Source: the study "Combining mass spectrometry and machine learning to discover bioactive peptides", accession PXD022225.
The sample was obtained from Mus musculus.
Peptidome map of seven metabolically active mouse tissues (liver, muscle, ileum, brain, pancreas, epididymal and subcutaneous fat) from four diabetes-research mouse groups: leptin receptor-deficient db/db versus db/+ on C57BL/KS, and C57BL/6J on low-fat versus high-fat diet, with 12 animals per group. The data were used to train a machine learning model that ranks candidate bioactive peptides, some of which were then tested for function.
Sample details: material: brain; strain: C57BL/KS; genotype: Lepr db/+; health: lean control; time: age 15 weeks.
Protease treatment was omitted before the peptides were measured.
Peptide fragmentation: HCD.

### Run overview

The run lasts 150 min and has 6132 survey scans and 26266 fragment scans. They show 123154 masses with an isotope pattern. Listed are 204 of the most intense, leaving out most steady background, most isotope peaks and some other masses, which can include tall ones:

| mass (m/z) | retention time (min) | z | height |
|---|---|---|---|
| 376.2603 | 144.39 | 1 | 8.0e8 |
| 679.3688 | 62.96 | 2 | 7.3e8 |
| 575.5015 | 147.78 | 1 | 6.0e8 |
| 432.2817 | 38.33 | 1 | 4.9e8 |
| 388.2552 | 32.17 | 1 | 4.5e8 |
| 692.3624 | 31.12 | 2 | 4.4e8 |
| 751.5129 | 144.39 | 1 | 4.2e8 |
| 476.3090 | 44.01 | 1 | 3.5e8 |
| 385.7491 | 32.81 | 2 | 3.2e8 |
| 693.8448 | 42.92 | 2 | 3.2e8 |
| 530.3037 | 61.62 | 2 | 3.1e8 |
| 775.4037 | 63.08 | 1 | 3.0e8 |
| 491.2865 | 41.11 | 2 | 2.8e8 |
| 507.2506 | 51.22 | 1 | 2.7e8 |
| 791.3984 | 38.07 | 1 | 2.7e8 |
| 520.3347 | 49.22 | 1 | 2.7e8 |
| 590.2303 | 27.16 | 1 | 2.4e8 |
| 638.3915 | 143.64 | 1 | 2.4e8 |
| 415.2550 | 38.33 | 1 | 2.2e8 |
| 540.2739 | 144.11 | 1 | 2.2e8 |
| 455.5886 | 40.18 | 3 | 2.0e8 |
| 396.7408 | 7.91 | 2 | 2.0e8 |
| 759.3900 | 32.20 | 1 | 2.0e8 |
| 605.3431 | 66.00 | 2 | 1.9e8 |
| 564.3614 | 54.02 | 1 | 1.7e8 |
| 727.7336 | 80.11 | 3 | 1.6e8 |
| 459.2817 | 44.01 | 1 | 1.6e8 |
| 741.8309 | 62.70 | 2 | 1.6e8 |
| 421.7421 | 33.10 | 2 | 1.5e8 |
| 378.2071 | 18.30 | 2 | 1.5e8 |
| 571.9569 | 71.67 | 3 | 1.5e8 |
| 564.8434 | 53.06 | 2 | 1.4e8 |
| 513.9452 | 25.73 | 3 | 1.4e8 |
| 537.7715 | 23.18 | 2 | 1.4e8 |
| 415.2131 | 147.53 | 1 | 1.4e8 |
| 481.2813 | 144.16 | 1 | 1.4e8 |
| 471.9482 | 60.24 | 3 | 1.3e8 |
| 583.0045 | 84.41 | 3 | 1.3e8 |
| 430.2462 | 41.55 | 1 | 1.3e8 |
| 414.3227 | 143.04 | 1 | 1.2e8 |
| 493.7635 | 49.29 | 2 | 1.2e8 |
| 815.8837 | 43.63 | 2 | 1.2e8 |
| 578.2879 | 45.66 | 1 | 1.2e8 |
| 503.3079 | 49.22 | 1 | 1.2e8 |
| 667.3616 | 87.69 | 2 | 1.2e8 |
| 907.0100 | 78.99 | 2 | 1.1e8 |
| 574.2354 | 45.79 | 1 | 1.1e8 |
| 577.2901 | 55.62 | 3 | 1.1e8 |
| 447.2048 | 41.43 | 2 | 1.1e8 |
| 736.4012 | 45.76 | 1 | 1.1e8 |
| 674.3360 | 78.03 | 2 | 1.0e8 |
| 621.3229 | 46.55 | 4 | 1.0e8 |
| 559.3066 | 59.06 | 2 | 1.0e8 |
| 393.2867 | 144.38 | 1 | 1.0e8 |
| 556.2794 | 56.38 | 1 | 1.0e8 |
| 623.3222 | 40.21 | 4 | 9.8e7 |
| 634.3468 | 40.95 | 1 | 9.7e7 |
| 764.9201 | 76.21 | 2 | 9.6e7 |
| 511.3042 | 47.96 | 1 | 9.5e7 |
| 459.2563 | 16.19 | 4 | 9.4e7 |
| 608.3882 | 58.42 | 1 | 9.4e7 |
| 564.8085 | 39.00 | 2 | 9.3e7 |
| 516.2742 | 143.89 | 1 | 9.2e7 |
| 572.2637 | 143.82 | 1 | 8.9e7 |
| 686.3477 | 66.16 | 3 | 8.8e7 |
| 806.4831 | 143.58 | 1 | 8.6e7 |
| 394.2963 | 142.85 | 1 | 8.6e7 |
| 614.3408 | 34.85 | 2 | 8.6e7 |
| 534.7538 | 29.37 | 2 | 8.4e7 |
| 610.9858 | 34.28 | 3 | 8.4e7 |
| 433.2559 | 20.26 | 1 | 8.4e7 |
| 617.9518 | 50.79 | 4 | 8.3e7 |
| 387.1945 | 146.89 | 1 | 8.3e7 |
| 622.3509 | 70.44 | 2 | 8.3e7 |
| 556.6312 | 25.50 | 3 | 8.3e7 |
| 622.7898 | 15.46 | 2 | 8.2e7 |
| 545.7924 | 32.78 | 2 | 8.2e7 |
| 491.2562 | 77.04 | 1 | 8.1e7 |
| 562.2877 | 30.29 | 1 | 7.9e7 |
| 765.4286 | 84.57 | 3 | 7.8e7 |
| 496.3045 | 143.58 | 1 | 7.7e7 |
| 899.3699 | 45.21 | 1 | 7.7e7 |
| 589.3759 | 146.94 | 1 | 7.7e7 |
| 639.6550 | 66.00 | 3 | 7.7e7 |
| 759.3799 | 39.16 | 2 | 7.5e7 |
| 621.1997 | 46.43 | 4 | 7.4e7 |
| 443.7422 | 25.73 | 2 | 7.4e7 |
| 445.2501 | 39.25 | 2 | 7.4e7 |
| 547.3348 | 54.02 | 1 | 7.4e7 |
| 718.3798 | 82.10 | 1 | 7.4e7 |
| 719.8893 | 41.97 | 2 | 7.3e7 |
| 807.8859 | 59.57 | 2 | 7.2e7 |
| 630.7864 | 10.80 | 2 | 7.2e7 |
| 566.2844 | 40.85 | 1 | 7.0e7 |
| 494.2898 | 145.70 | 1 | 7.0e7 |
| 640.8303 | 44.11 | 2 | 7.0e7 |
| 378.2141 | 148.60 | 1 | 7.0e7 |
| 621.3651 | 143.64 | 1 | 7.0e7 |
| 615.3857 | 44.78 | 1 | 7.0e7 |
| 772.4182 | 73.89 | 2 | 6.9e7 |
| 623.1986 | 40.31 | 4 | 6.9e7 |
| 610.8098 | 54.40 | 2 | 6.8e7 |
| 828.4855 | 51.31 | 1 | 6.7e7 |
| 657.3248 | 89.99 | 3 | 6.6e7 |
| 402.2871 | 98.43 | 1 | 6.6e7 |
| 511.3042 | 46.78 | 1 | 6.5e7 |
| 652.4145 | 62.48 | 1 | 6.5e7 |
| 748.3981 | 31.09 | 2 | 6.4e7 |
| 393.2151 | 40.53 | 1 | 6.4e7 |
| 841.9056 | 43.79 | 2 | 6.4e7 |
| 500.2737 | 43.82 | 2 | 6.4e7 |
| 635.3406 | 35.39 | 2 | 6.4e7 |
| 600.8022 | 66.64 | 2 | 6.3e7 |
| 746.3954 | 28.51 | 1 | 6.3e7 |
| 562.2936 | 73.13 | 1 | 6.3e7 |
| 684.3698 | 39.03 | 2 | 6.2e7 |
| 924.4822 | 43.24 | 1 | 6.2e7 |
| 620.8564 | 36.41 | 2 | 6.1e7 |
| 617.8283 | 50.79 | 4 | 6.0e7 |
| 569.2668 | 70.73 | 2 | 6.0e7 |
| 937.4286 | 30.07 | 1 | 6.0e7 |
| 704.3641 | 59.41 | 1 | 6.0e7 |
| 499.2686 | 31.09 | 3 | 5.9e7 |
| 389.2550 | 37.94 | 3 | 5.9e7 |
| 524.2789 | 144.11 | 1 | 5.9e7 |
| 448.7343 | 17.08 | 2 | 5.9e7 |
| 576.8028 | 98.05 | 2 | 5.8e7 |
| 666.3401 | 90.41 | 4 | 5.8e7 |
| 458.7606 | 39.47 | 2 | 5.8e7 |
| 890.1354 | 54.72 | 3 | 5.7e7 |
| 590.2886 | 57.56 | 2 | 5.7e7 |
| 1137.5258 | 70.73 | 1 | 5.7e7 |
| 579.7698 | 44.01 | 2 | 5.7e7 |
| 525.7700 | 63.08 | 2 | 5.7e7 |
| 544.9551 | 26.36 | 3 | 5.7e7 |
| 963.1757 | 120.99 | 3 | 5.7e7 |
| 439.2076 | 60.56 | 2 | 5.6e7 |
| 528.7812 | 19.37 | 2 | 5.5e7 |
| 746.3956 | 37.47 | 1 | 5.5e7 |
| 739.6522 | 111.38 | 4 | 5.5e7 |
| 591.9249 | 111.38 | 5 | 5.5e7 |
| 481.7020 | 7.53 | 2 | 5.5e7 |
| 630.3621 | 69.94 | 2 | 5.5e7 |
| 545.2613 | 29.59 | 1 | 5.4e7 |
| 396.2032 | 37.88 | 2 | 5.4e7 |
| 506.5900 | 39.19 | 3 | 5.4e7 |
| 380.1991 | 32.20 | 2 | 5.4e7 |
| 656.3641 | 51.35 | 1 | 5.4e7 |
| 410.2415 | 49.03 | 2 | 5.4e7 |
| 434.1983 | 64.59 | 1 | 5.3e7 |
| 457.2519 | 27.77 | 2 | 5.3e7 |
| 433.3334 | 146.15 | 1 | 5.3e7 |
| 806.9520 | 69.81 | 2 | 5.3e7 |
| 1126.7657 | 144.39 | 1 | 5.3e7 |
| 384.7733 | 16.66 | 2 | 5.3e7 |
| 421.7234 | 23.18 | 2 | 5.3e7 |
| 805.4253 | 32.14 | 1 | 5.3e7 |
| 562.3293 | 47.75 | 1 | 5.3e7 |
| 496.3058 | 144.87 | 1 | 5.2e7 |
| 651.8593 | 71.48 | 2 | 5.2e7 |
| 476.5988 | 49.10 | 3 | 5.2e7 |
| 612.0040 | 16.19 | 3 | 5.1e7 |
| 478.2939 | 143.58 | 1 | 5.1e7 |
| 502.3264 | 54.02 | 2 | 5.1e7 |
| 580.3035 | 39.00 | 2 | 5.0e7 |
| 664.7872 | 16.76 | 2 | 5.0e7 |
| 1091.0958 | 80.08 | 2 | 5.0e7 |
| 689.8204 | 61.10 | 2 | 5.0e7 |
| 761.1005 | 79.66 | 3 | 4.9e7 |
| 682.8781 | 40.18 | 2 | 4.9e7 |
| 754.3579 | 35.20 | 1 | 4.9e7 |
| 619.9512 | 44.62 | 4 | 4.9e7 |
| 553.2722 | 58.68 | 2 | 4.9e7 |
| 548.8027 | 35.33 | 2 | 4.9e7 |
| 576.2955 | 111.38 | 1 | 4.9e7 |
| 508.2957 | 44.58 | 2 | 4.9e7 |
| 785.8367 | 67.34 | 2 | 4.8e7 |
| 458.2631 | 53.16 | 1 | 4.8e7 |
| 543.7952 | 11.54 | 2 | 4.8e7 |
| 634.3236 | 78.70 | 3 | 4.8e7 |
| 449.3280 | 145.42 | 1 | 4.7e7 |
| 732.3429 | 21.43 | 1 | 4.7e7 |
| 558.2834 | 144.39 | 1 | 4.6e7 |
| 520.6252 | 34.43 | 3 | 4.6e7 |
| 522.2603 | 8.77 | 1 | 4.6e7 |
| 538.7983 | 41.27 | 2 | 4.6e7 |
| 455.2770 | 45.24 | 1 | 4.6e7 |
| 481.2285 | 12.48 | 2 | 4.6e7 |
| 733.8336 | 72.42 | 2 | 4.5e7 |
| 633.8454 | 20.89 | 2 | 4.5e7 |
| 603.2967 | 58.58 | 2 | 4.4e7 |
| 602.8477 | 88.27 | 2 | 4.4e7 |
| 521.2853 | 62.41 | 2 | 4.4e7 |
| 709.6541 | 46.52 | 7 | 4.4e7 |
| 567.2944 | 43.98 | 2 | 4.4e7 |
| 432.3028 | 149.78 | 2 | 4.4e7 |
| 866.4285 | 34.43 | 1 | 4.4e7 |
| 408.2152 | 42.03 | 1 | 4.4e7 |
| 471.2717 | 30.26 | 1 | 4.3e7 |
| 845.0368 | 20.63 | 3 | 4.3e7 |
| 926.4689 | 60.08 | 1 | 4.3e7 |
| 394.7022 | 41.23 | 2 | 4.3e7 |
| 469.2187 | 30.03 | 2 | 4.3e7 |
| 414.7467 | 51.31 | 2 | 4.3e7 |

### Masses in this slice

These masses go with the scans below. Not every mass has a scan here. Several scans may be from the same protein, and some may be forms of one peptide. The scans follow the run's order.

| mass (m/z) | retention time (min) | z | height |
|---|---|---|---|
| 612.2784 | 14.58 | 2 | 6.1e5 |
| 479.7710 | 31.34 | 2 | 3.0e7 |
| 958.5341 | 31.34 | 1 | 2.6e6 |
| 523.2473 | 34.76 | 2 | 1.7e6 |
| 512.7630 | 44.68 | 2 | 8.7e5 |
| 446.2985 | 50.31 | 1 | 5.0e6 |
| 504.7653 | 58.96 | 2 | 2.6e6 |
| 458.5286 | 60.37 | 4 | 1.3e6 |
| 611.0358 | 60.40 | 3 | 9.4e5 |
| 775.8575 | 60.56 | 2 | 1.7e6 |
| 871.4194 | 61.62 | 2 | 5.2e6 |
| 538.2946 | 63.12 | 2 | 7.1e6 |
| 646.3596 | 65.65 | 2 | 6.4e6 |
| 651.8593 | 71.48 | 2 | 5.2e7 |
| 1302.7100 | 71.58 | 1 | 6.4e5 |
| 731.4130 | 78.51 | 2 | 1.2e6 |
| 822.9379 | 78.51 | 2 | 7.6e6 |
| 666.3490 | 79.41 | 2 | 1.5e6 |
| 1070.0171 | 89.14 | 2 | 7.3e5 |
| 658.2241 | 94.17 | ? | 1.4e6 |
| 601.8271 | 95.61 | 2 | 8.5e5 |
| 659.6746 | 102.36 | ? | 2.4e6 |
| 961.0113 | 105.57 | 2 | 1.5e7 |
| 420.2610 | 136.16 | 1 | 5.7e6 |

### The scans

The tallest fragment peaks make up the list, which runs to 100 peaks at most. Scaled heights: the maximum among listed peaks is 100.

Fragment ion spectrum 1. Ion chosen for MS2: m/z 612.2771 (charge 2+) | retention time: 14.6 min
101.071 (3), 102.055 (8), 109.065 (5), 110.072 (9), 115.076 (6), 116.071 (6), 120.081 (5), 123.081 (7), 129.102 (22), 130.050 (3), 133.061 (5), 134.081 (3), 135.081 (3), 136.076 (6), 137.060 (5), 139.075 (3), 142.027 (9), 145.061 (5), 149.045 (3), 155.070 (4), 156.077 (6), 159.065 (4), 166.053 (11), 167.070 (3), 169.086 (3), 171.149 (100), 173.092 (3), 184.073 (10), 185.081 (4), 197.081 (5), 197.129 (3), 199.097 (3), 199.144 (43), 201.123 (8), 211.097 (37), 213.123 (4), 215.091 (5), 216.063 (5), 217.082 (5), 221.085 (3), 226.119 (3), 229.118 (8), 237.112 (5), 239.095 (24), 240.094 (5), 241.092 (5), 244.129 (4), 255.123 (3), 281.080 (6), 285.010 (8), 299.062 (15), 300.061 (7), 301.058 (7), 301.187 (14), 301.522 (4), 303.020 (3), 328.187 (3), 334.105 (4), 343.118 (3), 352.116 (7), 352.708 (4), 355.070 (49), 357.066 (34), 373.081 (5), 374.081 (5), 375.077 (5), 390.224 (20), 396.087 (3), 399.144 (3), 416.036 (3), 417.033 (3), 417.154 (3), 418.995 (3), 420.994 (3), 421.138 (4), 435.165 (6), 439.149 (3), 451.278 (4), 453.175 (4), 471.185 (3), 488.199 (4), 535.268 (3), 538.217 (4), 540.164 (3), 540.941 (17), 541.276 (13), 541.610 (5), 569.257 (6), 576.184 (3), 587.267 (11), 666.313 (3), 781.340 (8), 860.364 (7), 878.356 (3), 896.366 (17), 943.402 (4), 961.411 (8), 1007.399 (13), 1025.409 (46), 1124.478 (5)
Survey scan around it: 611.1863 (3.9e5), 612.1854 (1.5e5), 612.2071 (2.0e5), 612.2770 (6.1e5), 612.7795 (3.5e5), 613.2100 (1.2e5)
Candidate: VVEDDKVGTDM[Oxidation], probability 99%
Ion assignments: immonium E 102.055, y1 166.053, a2 171.149, b2 199.144, y2-64 217.082, y2 281.080, b3 328.187, y4-18 421.138, y4 439.149, internal EDDK 488.199, y5 538.217, y6 666.313, y7 781.340, y8-18 878.356, y8 896.366, y9-64 961.411, y9-18 1007.399, y9 1025.409, y10 1124.478

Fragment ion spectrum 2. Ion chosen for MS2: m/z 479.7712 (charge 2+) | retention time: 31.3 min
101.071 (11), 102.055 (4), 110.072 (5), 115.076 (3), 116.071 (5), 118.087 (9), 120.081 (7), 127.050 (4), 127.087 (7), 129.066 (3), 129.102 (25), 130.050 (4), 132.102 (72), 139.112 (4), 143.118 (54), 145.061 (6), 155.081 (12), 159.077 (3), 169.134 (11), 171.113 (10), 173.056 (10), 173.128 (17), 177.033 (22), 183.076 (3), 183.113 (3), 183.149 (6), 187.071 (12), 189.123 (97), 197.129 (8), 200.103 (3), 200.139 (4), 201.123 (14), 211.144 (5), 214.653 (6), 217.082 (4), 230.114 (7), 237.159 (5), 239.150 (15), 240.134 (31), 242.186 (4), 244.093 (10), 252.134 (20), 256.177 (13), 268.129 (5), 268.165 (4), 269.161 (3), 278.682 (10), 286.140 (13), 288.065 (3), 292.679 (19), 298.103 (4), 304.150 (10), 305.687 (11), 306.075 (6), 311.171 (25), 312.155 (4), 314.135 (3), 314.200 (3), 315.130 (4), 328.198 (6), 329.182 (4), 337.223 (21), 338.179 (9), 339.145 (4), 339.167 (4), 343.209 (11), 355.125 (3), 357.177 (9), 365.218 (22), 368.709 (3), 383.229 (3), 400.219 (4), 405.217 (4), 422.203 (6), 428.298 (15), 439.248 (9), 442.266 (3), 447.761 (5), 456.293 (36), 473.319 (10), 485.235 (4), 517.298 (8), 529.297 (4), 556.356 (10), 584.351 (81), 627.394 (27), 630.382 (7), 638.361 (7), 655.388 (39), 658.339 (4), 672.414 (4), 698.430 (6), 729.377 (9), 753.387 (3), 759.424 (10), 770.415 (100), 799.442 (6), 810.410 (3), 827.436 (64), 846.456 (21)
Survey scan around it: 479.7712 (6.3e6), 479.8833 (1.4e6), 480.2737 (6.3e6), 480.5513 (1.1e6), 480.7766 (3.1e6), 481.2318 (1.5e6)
Candidate: VRSIQADGL, probability 99%
Ion assignments: immonium Q 101.071, y1 132.102, internal DG-28 145.061, internal AD-28 159.077, y2-18 171.113, internal DG 173.056, internal SI-28 173.128, internal SI-18 183.113, internal AD 187.071, y2 189.123, internal QA 200.103, internal SI 201.123, b2-17 239.150, internal ADG 244.093, b2 256.177, y3-18 286.140, b5^2 292.679, y3 304.150, internal SIQ-18 311.171, internal QAD 315.130, b6^2 328.198, internal SIQ 329.182, b3 343.209, y4-18 357.177, internal SIQA 400.219, b8-18^2 405.217, a4 428.298, b4 456.293, y5-18 485.235, a5 556.356, b5 584.351, a6 627.394, b6-17 638.361, b6 655.388, b7-17 753.387, b7 770.415, a8 799.442, b8-17 810.410, b8 827.436

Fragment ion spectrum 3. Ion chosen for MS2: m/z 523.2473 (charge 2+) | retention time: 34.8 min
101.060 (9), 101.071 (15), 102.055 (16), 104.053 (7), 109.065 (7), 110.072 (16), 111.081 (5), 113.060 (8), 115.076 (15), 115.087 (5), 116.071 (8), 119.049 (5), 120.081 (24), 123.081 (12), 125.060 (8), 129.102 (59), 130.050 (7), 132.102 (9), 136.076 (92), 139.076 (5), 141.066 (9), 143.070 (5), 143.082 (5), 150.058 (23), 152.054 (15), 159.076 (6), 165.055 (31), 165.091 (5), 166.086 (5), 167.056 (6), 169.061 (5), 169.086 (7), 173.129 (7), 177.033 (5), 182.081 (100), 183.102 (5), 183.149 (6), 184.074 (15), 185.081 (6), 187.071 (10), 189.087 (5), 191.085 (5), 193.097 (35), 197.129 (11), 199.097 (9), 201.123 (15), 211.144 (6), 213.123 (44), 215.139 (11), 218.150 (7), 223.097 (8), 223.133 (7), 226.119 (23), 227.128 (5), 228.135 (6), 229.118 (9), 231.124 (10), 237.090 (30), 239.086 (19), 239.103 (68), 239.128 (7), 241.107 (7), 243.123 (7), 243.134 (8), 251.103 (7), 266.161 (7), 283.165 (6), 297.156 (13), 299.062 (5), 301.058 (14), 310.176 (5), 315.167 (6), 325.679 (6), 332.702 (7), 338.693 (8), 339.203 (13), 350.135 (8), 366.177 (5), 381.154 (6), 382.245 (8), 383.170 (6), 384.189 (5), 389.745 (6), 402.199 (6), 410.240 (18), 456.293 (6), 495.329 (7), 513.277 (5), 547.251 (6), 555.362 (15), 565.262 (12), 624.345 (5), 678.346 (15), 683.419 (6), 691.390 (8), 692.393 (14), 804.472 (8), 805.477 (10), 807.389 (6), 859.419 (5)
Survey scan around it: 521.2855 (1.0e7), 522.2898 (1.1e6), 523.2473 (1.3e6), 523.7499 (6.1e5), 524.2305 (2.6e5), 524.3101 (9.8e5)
Candidate: ADKSYIEGY, probability 99%
Ion assignments: immonium E 102.055, immonium Y 136.076, a2 159.076, b2-18 169.061, y1 182.081, b2 187.071, y2 239.103, b3-18 297.156, b3 315.167, y3-18 350.135, b4-18 384.189, b4 402.199, b5-18 547.251, b5 565.262, b6 678.346, b7 807.389, y7 859.419

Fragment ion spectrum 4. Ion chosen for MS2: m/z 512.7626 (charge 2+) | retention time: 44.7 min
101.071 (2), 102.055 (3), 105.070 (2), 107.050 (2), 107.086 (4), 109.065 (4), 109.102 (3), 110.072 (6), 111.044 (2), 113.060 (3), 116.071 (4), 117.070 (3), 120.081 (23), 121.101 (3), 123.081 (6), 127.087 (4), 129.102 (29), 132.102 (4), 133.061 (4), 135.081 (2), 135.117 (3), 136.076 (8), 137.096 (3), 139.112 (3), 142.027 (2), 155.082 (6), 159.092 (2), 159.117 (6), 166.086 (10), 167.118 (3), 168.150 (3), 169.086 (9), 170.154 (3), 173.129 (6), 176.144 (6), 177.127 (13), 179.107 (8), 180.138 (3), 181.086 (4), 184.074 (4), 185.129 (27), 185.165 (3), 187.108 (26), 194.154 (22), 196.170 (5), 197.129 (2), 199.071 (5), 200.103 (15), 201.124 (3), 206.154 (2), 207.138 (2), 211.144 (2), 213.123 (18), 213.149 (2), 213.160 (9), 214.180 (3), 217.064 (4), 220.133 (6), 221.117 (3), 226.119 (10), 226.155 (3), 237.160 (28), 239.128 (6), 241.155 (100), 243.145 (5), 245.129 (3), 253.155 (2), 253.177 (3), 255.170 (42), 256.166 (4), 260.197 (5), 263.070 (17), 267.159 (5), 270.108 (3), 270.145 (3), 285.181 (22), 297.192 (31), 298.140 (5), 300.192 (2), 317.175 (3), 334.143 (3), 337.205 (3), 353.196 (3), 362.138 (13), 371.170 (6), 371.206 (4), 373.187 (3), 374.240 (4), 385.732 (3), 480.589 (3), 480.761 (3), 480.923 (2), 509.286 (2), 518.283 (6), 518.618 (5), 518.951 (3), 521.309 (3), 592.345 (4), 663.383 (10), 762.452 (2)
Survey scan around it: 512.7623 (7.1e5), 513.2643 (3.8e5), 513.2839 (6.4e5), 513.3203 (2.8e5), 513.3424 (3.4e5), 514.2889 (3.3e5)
Candidate: M[Oxidation]DVAAFNKI, probability 90%
Ion assignments: immonium F 120.081, y1 132.102, b2-64 199.071, y2 260.197, b2 263.070, b3-64 298.140, a3 334.143, b3 362.138, y3 374.240, parent-64^2 480.761, y4 521.309, y5 592.345, y6 663.383, y7 762.452

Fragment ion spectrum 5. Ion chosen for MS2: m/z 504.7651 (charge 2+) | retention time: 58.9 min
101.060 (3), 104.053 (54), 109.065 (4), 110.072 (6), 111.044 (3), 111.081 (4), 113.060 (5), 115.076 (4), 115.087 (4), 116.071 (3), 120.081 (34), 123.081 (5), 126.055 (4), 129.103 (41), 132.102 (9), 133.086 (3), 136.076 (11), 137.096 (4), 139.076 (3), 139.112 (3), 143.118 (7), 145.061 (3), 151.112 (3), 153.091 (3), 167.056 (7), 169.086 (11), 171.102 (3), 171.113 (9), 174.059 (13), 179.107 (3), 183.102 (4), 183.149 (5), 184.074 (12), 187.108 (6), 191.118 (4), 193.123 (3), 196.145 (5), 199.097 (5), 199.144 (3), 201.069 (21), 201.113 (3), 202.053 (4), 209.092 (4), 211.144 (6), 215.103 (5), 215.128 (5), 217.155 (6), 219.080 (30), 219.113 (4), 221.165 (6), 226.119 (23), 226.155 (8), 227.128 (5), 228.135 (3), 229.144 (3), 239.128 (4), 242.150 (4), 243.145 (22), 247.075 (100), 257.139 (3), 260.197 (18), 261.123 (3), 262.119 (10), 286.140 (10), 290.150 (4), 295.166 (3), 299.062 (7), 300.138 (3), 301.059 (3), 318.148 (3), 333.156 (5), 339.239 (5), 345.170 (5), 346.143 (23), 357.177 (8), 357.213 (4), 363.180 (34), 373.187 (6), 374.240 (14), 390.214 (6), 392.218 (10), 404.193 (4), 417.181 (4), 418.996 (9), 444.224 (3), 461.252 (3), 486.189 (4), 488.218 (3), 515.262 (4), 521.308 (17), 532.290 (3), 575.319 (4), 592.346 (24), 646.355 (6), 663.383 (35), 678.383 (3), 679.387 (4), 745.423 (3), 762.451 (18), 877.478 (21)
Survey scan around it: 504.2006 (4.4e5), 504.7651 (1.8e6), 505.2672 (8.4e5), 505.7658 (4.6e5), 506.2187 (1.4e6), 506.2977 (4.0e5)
Against scan 4, this peptide measures about 16.00 Da lighter. Shared peaks include scan 4's y1, y2, y3, y4, y5, y6 and y7. Shifted by that mass: that scan's b2 to 247.075, b3 to 346.143.
Candidate: MDVAAFNKI, probability 99%
Ion assignments: immonium M 104.053, immonium F 120.081, y1 132.102, internal VA-28 143.118, internal VA 171.113, internal DV-28 187.108, internal AF-28 191.118, internal DV 215.103, a2 219.080, internal AF 219.113, internal VAA 242.150, internal NK 243.145, b2 247.075, y2 260.197, internal FN 262.119, internal DVA 286.140, internal AAF 290.150, a3 318.148, internal AFN 333.156, b3 346.143, internal DVAA 357.177, y3-17 357.213, y3 374.240, internal FNK 390.214, internal AAFN 404.193, b4 417.181, internal AFNK 461.252, b5 488.218, y4 521.308, y5-17 575.319, y5 592.346, y6-17 646.355, y6 663.383, y7-17 745.423, y7 762.451, y8 877.478

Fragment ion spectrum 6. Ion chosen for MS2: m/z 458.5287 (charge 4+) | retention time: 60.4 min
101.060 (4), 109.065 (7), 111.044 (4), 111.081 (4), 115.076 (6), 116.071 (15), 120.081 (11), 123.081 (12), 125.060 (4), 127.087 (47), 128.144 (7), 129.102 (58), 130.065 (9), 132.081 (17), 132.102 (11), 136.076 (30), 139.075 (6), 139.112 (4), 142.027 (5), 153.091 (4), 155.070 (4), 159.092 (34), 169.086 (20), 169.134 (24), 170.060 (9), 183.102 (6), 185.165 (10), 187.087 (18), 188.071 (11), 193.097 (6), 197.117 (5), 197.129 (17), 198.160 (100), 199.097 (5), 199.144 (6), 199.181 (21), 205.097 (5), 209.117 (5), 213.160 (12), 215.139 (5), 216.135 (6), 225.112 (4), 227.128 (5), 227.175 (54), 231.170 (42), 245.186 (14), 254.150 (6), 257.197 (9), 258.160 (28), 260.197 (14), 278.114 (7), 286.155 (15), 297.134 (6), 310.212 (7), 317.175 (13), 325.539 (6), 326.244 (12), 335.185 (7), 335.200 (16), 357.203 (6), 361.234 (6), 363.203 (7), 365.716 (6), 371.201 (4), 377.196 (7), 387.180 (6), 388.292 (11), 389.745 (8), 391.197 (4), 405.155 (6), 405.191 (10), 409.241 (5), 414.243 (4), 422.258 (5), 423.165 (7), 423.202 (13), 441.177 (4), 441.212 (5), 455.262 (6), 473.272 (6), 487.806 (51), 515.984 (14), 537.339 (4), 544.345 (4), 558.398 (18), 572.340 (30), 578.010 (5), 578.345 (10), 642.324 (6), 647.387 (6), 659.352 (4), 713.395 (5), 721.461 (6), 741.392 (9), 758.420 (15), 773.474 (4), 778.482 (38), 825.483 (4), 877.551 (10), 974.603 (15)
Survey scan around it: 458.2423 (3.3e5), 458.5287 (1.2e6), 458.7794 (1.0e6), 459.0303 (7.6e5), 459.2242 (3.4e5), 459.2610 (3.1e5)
Candidate: VWGSSKLVPVGYGIKKL, probability 99%
Ion assignments: y1 132.102, immonium Y 136.076, immonium W 159.092, internal PVG 254.150, a2 258.160, y2 260.197, internal GYG 278.114, b2 286.155, internal LVP 310.212, y9^3 325.539, y6^2 361.234, b7-17^2 371.201, y3 388.292, y7^2 389.745, internal GYGI 391.197, y9^2 487.806, y15^3 515.984, y10^2 537.339, y5 558.398, y16^3 578.010, b14-18^2 713.395, y6 721.461, b7-17 741.392, b7 758.420, y15^2 773.474, y7 778.482, y8 877.551, y9 974.603

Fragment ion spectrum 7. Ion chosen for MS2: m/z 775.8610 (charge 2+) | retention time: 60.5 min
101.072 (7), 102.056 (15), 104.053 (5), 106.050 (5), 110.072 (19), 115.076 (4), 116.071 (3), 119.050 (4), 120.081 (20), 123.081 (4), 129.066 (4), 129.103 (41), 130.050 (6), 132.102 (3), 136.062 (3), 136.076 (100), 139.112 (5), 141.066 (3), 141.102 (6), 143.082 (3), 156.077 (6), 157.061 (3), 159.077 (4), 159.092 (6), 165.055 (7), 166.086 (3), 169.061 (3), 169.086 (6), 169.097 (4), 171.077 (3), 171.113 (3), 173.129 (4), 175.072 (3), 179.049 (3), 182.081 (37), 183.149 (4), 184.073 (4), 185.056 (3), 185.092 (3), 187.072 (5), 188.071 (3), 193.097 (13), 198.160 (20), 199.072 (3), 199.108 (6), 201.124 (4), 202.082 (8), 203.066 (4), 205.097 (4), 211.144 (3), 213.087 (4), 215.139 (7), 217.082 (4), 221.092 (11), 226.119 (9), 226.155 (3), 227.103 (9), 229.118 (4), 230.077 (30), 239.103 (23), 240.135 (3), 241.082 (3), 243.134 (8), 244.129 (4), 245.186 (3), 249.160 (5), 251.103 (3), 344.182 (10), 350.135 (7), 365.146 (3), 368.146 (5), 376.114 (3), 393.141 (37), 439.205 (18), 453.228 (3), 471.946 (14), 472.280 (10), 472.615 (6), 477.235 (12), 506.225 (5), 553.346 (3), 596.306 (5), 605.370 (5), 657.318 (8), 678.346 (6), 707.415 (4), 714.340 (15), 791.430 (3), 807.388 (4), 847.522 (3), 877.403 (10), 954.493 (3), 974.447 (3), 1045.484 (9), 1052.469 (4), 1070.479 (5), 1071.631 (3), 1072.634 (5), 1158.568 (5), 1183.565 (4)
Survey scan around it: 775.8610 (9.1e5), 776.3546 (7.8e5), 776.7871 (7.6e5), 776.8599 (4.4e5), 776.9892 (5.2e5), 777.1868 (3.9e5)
Compared with scan 3, this peptide measures about 505.23 Da heavier. Shared peaks include scan 3's y1 and y2. Moved by the same mass: that scan's b5 to 1070.479 (b9 here), b6 to 1183.565 (b10 here).
Candidate: NDYLADKSYIEGY, probability 99%
Ion assignments: immonium E 102.056, immonium Y 136.076, y1 182.081, a2 202.082, y2-18 221.092, b2 230.077, y2 239.103, y3-18 350.135, a3 365.146, y3 368.146, b3-17 376.114, b3 393.141, b4 506.225, y8 974.447, y9 1045.484, b9-18 1052.469, b9 1070.479, y10 1158.568, b10 1183.565

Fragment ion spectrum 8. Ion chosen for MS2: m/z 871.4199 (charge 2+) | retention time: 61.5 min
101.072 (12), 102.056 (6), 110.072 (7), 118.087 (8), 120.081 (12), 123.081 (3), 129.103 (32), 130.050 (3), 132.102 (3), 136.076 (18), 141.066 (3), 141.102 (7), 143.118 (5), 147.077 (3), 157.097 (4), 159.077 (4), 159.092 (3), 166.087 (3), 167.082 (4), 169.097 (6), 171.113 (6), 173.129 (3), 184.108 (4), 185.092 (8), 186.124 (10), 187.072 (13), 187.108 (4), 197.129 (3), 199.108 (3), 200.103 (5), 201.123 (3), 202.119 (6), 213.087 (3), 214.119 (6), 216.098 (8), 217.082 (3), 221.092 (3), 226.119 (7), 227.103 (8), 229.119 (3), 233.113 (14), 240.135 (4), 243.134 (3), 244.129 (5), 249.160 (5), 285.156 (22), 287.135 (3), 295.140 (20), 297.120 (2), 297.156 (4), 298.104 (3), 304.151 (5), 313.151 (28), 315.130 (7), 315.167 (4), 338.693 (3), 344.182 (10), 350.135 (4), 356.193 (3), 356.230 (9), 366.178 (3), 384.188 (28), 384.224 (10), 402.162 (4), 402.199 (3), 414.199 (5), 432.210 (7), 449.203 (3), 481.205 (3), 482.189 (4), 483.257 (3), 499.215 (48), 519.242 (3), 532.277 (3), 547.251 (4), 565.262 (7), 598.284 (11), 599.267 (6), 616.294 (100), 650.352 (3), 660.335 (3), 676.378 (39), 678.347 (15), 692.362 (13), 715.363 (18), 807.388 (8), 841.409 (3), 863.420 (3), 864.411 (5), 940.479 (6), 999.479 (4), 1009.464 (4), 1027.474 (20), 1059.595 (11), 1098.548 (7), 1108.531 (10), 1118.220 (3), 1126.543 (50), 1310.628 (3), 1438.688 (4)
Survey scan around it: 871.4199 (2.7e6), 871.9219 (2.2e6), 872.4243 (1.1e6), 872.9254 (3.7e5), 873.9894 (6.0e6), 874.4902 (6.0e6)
Against scan 3, this peptide measures about 696.35 Da heavier. Recurring here: that scan's b2, b3, b4, b5, b6 and b7.
Candidate: ADKSYIEGYVPSQADV, probability 99%
Ion assignments: immonium Q 101.072, immonium E 102.056, y1 118.087, immonium Y 136.076, internal PS-28 157.097, a2 159.077, internal PS-18 167.082, internal PS 185.092, b2 187.072, internal VP 197.129, internal QA 200.103, internal SQ 216.098, internal GY 221.092, y2 233.113, internal IE 243.134, internal DK 244.129, internal SQA 287.135, internal PSQ-18 295.140, b3-18 297.156, y3 304.151, internal PSQ 313.151, internal QAD 315.130, b3 315.167, internal EGY 350.135, b4-18 384.188, internal SQAD 402.162, b4 402.199, y4-18 414.199, y4 432.210, internal EGYV 449.203, internal PSQAD 499.215, y5 519.242, b5-18 547.251, b5 565.262, y6-18 598.284, y6-17 599.267, y6 616.294, a6 650.352, b6-18 660.335, b6 678.347, y7 715.363, b7 807.388, b8 864.411, a9 999.479, b9-18 1009.464, b9 1027.474, a10 1098.548, b10-18 1108.531, b10 1126.543, b12 1310.628, b13 1438.688

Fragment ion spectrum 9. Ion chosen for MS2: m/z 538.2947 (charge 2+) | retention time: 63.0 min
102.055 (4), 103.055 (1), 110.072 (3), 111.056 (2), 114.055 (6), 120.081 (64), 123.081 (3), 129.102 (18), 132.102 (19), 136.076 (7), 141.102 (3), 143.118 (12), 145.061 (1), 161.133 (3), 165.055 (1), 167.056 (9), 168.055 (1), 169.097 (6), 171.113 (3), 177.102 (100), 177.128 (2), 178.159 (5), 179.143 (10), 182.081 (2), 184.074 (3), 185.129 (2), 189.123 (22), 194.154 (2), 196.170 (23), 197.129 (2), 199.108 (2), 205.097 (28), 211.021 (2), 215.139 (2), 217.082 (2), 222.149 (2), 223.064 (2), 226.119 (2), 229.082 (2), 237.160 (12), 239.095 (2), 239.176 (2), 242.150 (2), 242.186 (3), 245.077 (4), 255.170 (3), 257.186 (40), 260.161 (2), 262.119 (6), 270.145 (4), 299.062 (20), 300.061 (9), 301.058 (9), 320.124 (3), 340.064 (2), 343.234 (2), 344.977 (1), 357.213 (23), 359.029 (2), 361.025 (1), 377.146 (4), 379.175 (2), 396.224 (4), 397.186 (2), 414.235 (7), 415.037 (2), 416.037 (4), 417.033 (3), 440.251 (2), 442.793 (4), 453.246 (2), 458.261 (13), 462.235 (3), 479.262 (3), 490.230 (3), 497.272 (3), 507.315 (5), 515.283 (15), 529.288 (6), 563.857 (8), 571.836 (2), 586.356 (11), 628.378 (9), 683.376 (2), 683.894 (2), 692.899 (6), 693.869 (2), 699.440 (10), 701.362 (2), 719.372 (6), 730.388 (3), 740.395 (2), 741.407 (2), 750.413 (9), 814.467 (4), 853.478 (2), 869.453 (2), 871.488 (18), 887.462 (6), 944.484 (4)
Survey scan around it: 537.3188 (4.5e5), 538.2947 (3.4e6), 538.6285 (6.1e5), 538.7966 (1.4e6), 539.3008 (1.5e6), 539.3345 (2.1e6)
Candidate: GFGDLKTPAGL, probability 99%
Ion assignments: immonium F 120.081, y1 132.102, internal PA-28 141.102, internal PA 169.097, y2-18 171.113, a2 177.102, y2 189.123, internal TP 199.108, b2 205.097, internal PAG 226.119, y3-18 242.150, internal LK 242.186, y3 260.161, b3 262.119, internal TPA 270.145, internal FGD 320.124, internal LKT 343.234, y4 357.213, b4 377.146, internal GDLK 414.235, y5-18 440.251, y5 458.261, a5 462.235, b5 490.230, parent-18^2 529.288, y6 586.356, y7 699.440, b7-18 701.362, b7 719.372, y8 814.467, y9-18 853.478, b9-18 869.453, y9 871.488, b9 887.462, b10 944.484

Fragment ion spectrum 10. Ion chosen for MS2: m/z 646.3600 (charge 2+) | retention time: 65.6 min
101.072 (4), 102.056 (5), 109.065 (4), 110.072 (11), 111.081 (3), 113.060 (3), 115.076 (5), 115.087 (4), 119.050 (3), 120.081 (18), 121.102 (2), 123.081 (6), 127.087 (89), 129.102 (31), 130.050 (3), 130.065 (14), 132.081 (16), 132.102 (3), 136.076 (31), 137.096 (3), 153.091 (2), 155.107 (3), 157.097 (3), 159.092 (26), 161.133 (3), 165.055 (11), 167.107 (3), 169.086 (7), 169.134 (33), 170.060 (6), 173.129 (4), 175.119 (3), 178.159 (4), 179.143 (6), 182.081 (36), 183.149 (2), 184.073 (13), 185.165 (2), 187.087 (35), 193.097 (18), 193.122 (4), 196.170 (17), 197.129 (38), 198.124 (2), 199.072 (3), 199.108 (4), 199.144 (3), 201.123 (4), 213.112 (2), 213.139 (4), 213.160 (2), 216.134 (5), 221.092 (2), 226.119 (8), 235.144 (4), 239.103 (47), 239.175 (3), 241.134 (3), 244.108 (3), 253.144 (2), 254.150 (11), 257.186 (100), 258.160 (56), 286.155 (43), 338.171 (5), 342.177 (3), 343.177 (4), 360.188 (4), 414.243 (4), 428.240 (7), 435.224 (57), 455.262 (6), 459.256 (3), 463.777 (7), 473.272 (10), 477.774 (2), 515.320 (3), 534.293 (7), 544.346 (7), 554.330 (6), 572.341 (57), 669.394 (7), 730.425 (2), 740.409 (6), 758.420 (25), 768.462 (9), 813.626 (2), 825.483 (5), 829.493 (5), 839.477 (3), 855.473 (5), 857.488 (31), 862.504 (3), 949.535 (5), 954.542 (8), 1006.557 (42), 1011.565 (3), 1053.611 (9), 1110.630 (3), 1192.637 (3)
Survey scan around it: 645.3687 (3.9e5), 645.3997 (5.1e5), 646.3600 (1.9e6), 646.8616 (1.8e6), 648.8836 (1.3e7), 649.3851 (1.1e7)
Compared with scan 6, this peptide measures about 539.38 Da lighter. The peaks in common include scan 6's b2 and b7. Moved by the same mass: scan 6's y6 to 182.081 (y1 here), y7 to 239.103 (y2 here), y8 to 338.171 (y3 here), y9 to 435.224 (y4 here).
Candidate: VWGSSKLVPVGY, probability 99%
Ion assignments: immonium Y 136.076, immonium W 159.092, y1 182.081, y2-18 221.092, y2 239.103, internal PVG 254.150, a2 258.160, b2 286.155, y3 338.171, b3 343.177, internal GSSK 360.188, y4 435.224, b9^2 477.774, y5 534.293, a7 730.425, b7-18 740.409, b7 758.420, a8 829.493, b8-18 839.477, b8 857.488, y8 862.504, y9 949.535, b9 954.542, y10 1006.557, b10 1053.611, b11 1110.630, y11 1192.637

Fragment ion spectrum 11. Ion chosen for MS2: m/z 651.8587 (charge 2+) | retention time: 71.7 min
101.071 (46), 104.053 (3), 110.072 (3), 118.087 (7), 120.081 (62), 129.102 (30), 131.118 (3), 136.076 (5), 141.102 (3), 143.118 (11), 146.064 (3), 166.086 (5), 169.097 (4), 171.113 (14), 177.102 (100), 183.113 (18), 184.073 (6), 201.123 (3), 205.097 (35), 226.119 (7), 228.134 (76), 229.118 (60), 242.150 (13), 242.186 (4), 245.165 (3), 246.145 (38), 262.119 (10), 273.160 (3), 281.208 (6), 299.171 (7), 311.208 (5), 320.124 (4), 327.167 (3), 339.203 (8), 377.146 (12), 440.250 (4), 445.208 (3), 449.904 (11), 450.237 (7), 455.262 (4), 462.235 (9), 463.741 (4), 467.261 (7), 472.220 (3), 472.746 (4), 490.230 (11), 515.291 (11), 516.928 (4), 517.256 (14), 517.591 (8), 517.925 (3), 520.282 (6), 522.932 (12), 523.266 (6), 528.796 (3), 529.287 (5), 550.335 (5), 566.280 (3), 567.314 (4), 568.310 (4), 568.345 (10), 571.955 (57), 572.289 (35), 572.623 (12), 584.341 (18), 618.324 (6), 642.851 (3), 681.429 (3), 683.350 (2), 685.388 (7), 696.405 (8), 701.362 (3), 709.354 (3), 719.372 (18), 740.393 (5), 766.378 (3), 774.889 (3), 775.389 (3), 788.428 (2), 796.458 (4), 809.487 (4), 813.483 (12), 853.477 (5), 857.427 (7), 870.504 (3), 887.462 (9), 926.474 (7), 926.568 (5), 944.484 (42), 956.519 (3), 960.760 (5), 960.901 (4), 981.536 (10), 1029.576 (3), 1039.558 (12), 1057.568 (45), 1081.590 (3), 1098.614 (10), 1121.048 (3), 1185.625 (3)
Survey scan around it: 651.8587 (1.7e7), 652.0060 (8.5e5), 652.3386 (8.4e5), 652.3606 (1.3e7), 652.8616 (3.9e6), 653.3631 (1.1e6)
Compared with scan 9, this peptide measures about 227.13 Da heavier. The peaks in common include scan 9's b2, b3, b4, b5, b7, b9 and b10. Shifted by that mass: that scan's y4 to 584.341 (y6 here), y5 to 685.388 (y7 here), y6 to 813.483 (y8 here), y7 to 926.568 (y9 here), y9 to 1098.614 (y11 here).
Candidate: GFGDLKTPAGLQV, probability 99%
Ion assignments: immonium Q 101.071, y1 118.087, immonium F 120.081, internal PA-28 141.102, internal GL-28 143.118, internal PA 169.097, internal GL 171.113, a2 177.102, b2 205.097, internal PAG 226.119, y2-18 228.134, y2-17 229.118, internal LQ 242.150, internal LK 242.186, y2 246.145, b3 262.119, internal GLQ 299.171, internal FGD 320.124, internal TPAG 327.167, internal PAGL 339.203, b4 377.146, a5 462.235, b10-18^2 463.741, internal PAGLQ 467.261, b5-18 472.220, b10^2 472.746, b5 490.230, b11-18^2 520.282, b11^2 529.287, y6-17 567.314, y6 584.341, b6 618.324, parent-18^2 642.851, y7 685.388, b7-18 701.362, b7 719.372, y8-17 796.458, y8 813.483, b9 887.462, b10-18 926.474, y9 926.568, b10 944.484, a11 1029.576, b11-18 1039.558, b11 1057.568, y11-17 1081.590, y11 1098.614, b12 1185.625

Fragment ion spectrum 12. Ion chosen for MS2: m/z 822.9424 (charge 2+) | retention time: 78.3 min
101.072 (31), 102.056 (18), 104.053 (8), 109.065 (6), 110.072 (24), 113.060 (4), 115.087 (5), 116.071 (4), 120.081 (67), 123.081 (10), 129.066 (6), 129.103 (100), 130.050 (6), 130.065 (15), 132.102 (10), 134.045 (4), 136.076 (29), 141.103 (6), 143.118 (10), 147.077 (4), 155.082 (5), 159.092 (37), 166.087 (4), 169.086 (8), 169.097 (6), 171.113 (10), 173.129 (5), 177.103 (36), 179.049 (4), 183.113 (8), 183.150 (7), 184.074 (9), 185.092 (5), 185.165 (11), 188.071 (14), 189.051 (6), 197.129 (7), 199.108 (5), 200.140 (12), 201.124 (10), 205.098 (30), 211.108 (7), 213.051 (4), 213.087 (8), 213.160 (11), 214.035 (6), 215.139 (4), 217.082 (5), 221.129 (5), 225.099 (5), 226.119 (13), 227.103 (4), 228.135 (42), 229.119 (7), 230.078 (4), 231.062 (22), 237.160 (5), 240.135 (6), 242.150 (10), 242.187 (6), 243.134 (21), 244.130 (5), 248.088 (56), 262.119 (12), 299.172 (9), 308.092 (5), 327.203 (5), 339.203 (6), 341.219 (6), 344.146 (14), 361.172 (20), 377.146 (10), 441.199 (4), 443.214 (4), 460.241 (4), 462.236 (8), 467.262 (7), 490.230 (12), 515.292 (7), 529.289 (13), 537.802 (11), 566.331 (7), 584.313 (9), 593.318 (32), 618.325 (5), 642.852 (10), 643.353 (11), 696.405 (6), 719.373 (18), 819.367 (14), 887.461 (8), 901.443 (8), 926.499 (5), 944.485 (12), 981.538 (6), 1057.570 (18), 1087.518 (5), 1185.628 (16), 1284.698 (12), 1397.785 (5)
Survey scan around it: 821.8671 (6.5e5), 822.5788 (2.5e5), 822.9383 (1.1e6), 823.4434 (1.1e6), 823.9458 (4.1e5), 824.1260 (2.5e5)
Compared with scan 11, this peptide measures about 342.17 Da heavier. Shared peaks include scan 11's b5, b6, b7, b9, b10, b11, b11^2 and b12. Shifted by that mass: scan 11's y6 to 926.499 (y9 here).
Candidate: GFGDLKTPAGLQVLND, probability 90%
Ion assignments: immonium Q 101.072, immonium F 120.081, y1 134.045, a2 177.103, b2 205.098, internal PAG 226.119, y2-18 230.078, y2-17 231.062, internal AGL 242.150, y2 248.088, b3 262.119, internal GLQ 299.172, internal KTP 327.203, internal PAGL 339.203, internal LQV 341.219, y3-17 344.146, y3 361.172, b4 377.146, y4-17 443.214, y4 460.241, a5 462.236, internal PAGLQ 467.262, b5 490.230, b11^2 529.289, internal PAGLQV 566.331, b12-18^2 584.313, b12^2 593.318, b6 618.325, b13^2 642.852, b13^2 M+1 643.353, b7 719.373, b9 887.461, y9 926.499, b10 944.485, b11 1057.570, b12 1185.628, b13 1284.698, b14 1397.785

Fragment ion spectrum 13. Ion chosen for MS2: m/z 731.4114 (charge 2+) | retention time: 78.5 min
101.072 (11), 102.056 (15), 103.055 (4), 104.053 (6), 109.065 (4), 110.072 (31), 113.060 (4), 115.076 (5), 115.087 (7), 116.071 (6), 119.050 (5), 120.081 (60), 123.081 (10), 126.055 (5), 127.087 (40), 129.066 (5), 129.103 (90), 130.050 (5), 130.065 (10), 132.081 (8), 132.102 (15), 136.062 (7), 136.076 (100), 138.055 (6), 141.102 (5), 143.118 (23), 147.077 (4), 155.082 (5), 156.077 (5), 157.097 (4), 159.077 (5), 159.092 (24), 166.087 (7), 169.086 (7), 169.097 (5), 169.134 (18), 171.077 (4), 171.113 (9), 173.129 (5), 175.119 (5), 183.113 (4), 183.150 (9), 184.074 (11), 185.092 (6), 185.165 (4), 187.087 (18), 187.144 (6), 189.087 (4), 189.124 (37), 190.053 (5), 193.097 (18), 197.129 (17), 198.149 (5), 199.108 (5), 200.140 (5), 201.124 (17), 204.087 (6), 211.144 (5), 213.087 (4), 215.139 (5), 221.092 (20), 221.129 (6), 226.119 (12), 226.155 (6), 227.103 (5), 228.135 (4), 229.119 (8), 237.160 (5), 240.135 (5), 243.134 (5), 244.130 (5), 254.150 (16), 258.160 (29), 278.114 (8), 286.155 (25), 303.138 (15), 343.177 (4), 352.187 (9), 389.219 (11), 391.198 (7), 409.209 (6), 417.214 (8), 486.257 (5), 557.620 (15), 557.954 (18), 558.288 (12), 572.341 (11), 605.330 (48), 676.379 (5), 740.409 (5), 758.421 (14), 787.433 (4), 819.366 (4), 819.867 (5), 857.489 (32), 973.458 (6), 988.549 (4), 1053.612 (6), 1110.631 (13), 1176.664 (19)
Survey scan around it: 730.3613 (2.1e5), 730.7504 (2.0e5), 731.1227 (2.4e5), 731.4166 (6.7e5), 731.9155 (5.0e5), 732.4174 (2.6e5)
Relative to scan 10, this peptide measures about 170.10 Da heavier. The peaks in common include scan 10's b2, b3, b7, b8, b10 and b11. Moved by the same mass: that scan's y1 to 352.187 (y3 here), y2 to 409.209 (y4 here), y4 to 605.330 (y6 here), y10 to 1176.664 (y12 here).
Candidate: VWGSSKLVPVGYGI, probability 99%
Ion assignments: y1 132.102, immonium Y 136.076, immonium W 159.092, y2-18 171.113, y2 189.124, internal PVG 254.150, a2 258.160, internal GYG 278.114, b2 286.155, b3 343.177, y3 352.187, y4-18 391.198, y4 409.209, internal PVGY 417.214, y6 605.330, b7-18 740.409, b7 758.421, b8 857.489, b10 1053.612, b11 1110.631, y12 1176.664

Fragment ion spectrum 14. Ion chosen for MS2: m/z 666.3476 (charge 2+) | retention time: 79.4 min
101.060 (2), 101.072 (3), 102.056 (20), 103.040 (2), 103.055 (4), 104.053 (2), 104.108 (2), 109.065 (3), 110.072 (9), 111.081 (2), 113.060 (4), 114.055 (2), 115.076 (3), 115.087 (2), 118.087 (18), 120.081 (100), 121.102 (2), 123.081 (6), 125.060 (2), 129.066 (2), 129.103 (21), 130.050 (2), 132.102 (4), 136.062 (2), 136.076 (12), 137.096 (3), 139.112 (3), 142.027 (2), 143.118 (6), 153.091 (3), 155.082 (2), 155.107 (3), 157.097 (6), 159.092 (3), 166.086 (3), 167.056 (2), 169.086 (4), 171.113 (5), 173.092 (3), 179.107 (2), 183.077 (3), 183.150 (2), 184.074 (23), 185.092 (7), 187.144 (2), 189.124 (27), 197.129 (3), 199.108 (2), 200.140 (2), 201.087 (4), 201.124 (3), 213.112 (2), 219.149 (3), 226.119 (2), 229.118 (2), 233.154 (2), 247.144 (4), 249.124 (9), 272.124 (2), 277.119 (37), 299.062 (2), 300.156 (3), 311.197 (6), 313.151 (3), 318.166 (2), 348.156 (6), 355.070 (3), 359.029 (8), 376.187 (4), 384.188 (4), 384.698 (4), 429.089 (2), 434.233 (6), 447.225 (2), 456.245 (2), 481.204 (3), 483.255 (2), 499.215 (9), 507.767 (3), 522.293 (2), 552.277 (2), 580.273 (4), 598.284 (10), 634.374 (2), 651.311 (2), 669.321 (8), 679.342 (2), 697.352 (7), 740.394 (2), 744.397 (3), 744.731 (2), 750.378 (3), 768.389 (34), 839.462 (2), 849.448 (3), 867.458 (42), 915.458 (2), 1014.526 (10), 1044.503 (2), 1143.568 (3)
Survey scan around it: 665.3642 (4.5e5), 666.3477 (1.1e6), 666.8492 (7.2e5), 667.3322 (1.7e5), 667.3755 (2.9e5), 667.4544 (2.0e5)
Candidate: VPSQADVAVFEAV, probability 99%
Ion assignments: immonium Q 101.072, immonium E 102.056, y1 118.087, immonium F 120.081, internal PS-28 157.097, y2-18 171.113, internal EA-28 173.092, internal EA-18 183.077, internal PS 185.092, y2 189.124, b2 197.129, internal EA 201.087, internal VF-28 219.149, internal VF 247.144, internal FE-28 249.124, internal FE 277.119, y3-18 300.156, internal PSQ 313.151, y3 318.166, internal FEA 348.156, internal VFE 376.187, internal PSQA 384.188, y4-18 447.225, b5 483.255, internal PSQAD 499.215, b6-18 580.273, b6 598.284, b7-18 679.342, b7 697.352, a8 740.394, b8-18 750.378, b8 768.389, a9 839.462, b9 867.458, b10 1014.526, b11 1143.568

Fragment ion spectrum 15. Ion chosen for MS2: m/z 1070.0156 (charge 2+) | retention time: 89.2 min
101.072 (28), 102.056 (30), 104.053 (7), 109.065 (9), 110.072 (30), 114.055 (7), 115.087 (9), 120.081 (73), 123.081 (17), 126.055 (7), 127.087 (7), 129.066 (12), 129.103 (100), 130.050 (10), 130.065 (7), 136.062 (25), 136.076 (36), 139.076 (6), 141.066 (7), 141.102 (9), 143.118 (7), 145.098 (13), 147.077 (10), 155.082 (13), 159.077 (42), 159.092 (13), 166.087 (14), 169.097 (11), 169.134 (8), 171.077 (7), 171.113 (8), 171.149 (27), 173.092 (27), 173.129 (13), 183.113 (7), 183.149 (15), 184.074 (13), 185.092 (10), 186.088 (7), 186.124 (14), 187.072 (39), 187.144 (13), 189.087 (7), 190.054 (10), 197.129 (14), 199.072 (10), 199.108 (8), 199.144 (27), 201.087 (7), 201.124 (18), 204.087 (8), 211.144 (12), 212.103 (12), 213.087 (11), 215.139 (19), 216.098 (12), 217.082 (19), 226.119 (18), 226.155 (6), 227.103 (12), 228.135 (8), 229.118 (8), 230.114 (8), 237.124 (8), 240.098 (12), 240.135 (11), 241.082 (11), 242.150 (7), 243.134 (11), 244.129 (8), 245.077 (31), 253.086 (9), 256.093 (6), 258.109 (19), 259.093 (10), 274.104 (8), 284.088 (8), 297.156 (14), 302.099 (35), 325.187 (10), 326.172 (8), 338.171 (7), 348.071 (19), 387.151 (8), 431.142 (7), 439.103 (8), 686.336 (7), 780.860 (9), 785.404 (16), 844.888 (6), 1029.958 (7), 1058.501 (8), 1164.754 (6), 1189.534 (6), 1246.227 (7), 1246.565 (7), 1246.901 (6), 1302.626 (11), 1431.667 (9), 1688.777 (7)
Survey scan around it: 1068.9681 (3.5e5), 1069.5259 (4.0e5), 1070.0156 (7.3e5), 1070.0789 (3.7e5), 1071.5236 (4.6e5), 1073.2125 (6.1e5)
Candidate: VVEDDKVGTDMLEEQITAF, probability 99%
Ion assignments: immonium Q 101.072, immonium E 102.056, immonium M 104.053, immonium F 120.081, y1 166.087, a2 171.149, b2 199.144, y2 237.124, y3 338.171, b6 686.336, b14^2 780.860, b7 785.404, b15^2 844.888, b10 1058.501, b11 1189.534, b12 1302.626, b13 1431.667, b15 1688.777

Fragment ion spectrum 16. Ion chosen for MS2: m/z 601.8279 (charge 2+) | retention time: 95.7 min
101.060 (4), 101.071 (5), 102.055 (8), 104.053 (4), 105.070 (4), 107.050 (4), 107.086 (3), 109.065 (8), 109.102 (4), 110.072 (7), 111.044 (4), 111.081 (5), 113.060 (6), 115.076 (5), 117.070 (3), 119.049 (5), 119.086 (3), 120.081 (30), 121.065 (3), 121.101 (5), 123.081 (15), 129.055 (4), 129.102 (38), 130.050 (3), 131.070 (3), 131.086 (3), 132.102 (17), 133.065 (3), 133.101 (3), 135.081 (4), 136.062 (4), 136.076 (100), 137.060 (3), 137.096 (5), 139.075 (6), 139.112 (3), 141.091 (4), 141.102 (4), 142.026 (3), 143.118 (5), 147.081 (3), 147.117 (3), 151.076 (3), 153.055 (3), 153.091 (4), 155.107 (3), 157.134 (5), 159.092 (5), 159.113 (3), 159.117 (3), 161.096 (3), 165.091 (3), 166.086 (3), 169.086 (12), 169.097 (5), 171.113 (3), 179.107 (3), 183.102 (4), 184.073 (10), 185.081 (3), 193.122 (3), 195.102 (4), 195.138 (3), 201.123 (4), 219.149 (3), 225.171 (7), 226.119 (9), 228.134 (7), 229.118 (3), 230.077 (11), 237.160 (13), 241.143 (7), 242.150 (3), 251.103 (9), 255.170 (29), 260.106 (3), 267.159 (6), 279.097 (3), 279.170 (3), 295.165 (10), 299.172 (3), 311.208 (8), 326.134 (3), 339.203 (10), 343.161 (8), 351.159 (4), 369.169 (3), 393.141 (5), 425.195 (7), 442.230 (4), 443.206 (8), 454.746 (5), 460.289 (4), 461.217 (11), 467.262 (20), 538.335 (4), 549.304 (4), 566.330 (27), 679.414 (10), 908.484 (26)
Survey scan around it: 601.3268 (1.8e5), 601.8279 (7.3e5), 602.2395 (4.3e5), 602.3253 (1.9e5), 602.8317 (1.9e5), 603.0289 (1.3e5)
Candidate: PAGLQVLNDYL, probability 99%
Ion assignments: immonium Q 101.071, y1 132.102, immonium Y 136.076, a2 141.102, b2 169.097, b3 226.119, internal AGL 242.150, y2 295.165, internal GLQ 299.172, a4 311.208, b4 339.203, internal LND 343.161, internal NDY 393.141, internal VLND 442.230, b5 467.262, a6 538.335, b6-17 549.304, b6 566.330, b7 679.414, b9 908.484

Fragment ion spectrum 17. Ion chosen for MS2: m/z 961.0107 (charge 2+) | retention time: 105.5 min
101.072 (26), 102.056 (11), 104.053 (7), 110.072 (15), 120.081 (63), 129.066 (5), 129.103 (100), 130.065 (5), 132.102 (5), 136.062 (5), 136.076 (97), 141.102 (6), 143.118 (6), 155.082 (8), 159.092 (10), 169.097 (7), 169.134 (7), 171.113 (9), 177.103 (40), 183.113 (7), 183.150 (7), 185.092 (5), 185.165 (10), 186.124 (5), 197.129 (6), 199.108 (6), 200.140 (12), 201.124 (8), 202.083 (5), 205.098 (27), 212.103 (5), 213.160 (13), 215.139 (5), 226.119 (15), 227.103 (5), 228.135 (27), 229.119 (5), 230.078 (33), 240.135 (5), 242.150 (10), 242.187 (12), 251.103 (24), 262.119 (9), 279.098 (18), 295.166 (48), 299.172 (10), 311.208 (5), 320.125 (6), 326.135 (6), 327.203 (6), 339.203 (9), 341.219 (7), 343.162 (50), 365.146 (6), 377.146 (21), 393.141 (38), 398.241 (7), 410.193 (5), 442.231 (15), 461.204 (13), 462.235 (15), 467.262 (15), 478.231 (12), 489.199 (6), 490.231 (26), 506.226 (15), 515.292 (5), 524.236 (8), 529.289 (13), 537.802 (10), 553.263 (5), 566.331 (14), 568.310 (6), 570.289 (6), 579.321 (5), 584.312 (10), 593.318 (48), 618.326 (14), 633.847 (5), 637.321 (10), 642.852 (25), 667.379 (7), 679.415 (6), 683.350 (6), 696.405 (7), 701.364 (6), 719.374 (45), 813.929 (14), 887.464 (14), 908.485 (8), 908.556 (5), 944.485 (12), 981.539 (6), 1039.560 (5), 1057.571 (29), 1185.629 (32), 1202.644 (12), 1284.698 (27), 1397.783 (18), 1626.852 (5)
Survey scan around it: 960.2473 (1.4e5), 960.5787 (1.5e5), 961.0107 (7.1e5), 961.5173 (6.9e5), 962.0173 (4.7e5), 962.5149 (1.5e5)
Against scan 12, the neutral mass is about 276.14 Da heavier. Recurring here: that scan's b10, b11, b11^2, b12, b12^2, b13, b13^2 and b14. Moved by the same mass: that scan's y1 to 410.193 (y3 here), y2 to 524.236 (y4 here), y3 to 637.321 (y5 here), y9 to 1202.644 (y11 here).
Candidate: GFGDLKTPAGLQVLNDYL, probability 99%
Ion assignments: immonium Q 101.072, immonium F 120.081, internal AG 129.066, y1 132.102, immonium Y 136.076, internal PA-28 141.102, internal GL-28 143.118, internal PA 169.097, internal GL 171.113, a2 177.103, internal VL-28 185.165, internal TP 199.108, internal QV-28 200.140, internal DL-28 201.124, internal ND-28 202.083, b2 205.098, internal VL 213.160, internal PAG 226.119, internal QV 228.135, internal DL 229.119, internal ND 230.078, internal LQ 242.150, internal LK 242.187, internal DY-28 251.103, b3 262.119, internal DY 279.098, y2 295.166, internal GLQ 299.172, internal FGD 320.125, internal KTP 327.203, internal PAGL 339.203, internal LQV 341.219, internal LND 343.162, b4 377.146, internal NDY 393.141, internal KTPA 398.241, y3 410.193, internal VLND 442.231, a5 462.235, internal PAGLQ 467.262, b5 490.231, y4-18 506.226, y4 524.236, b11^2 529.289, internal PAGLQV 566.331, b12-18^2 584.312, b12^2 593.318, b6 618.326, b13-18^2 633.847, y5 637.321, b13^2 642.852, b7-18 701.364, b7 719.374, b16^2 813.929, b9 887.464, b10 944.485, b11-18 1039.560, b11 1057.571, b12 1185.629, y11 1202.644, b13 1284.698, b14 1397.783, b16 1626.852

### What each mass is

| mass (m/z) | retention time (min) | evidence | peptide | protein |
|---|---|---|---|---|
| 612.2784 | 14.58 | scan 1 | VVEDDKVGTDM[Oxidation] | Eef1b |
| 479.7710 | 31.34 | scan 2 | VRSIQADGL | Eef1b |
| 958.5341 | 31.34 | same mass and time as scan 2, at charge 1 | VRSIQADGL | Eef1b |
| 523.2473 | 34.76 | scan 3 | ADKSYIEGY | Eef1b |
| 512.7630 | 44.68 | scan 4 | M[Oxidation]DVAAFNKI | Eef1b |
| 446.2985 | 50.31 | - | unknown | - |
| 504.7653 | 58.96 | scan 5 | MDVAAFNKI | Eef1b |
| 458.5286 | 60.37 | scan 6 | VWGSSKLVPVGYGIKKL | Eef1b |
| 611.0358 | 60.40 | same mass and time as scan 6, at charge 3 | VWGSSKLVPVGYGIKKL | Eef1b |
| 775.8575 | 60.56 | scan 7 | NDYLADKSYIEGY | Eef1b |
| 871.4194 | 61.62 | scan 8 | ADKSYIEGYVPSQADV | Eef1b |
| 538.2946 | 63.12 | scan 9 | GFGDLKTPAGL | Eef1b |
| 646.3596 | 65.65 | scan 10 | VWGSSKLVPVGY | Eef1b |
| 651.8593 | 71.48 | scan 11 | GFGDLKTPAGLQV | Eef1b |
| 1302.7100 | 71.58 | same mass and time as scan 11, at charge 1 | GFGDLKTPAGLQV | Eef1b |
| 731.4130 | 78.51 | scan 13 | VWGSSKLVPVGYGI | Eef1b |
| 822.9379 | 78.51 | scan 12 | GFGDLKTPAGLQVLND | Eef1b |
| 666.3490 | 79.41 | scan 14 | VPSQADVAVFEAV | Eef1b |
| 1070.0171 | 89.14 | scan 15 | VVEDDKVGTDMLEEQITAF | Eef1b |
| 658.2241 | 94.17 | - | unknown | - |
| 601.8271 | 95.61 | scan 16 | PAGLQVLNDYL | Eef1b |
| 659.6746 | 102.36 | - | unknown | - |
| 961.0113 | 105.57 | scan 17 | GFGDLKTPAGLQVLNDYL | Eef1b |
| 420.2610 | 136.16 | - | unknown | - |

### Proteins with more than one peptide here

- Scans 1, 2, 3, 4, 5, 6, 7, 8, 9, 10, 11, 12, 13, 14, 15, 16 and 17: 16 peptides of Elongation factor 1-beta (Eef1b, O70251). These scans cover residues 2-41, 162-187, 192-210 and 217-225 of its 225 residues.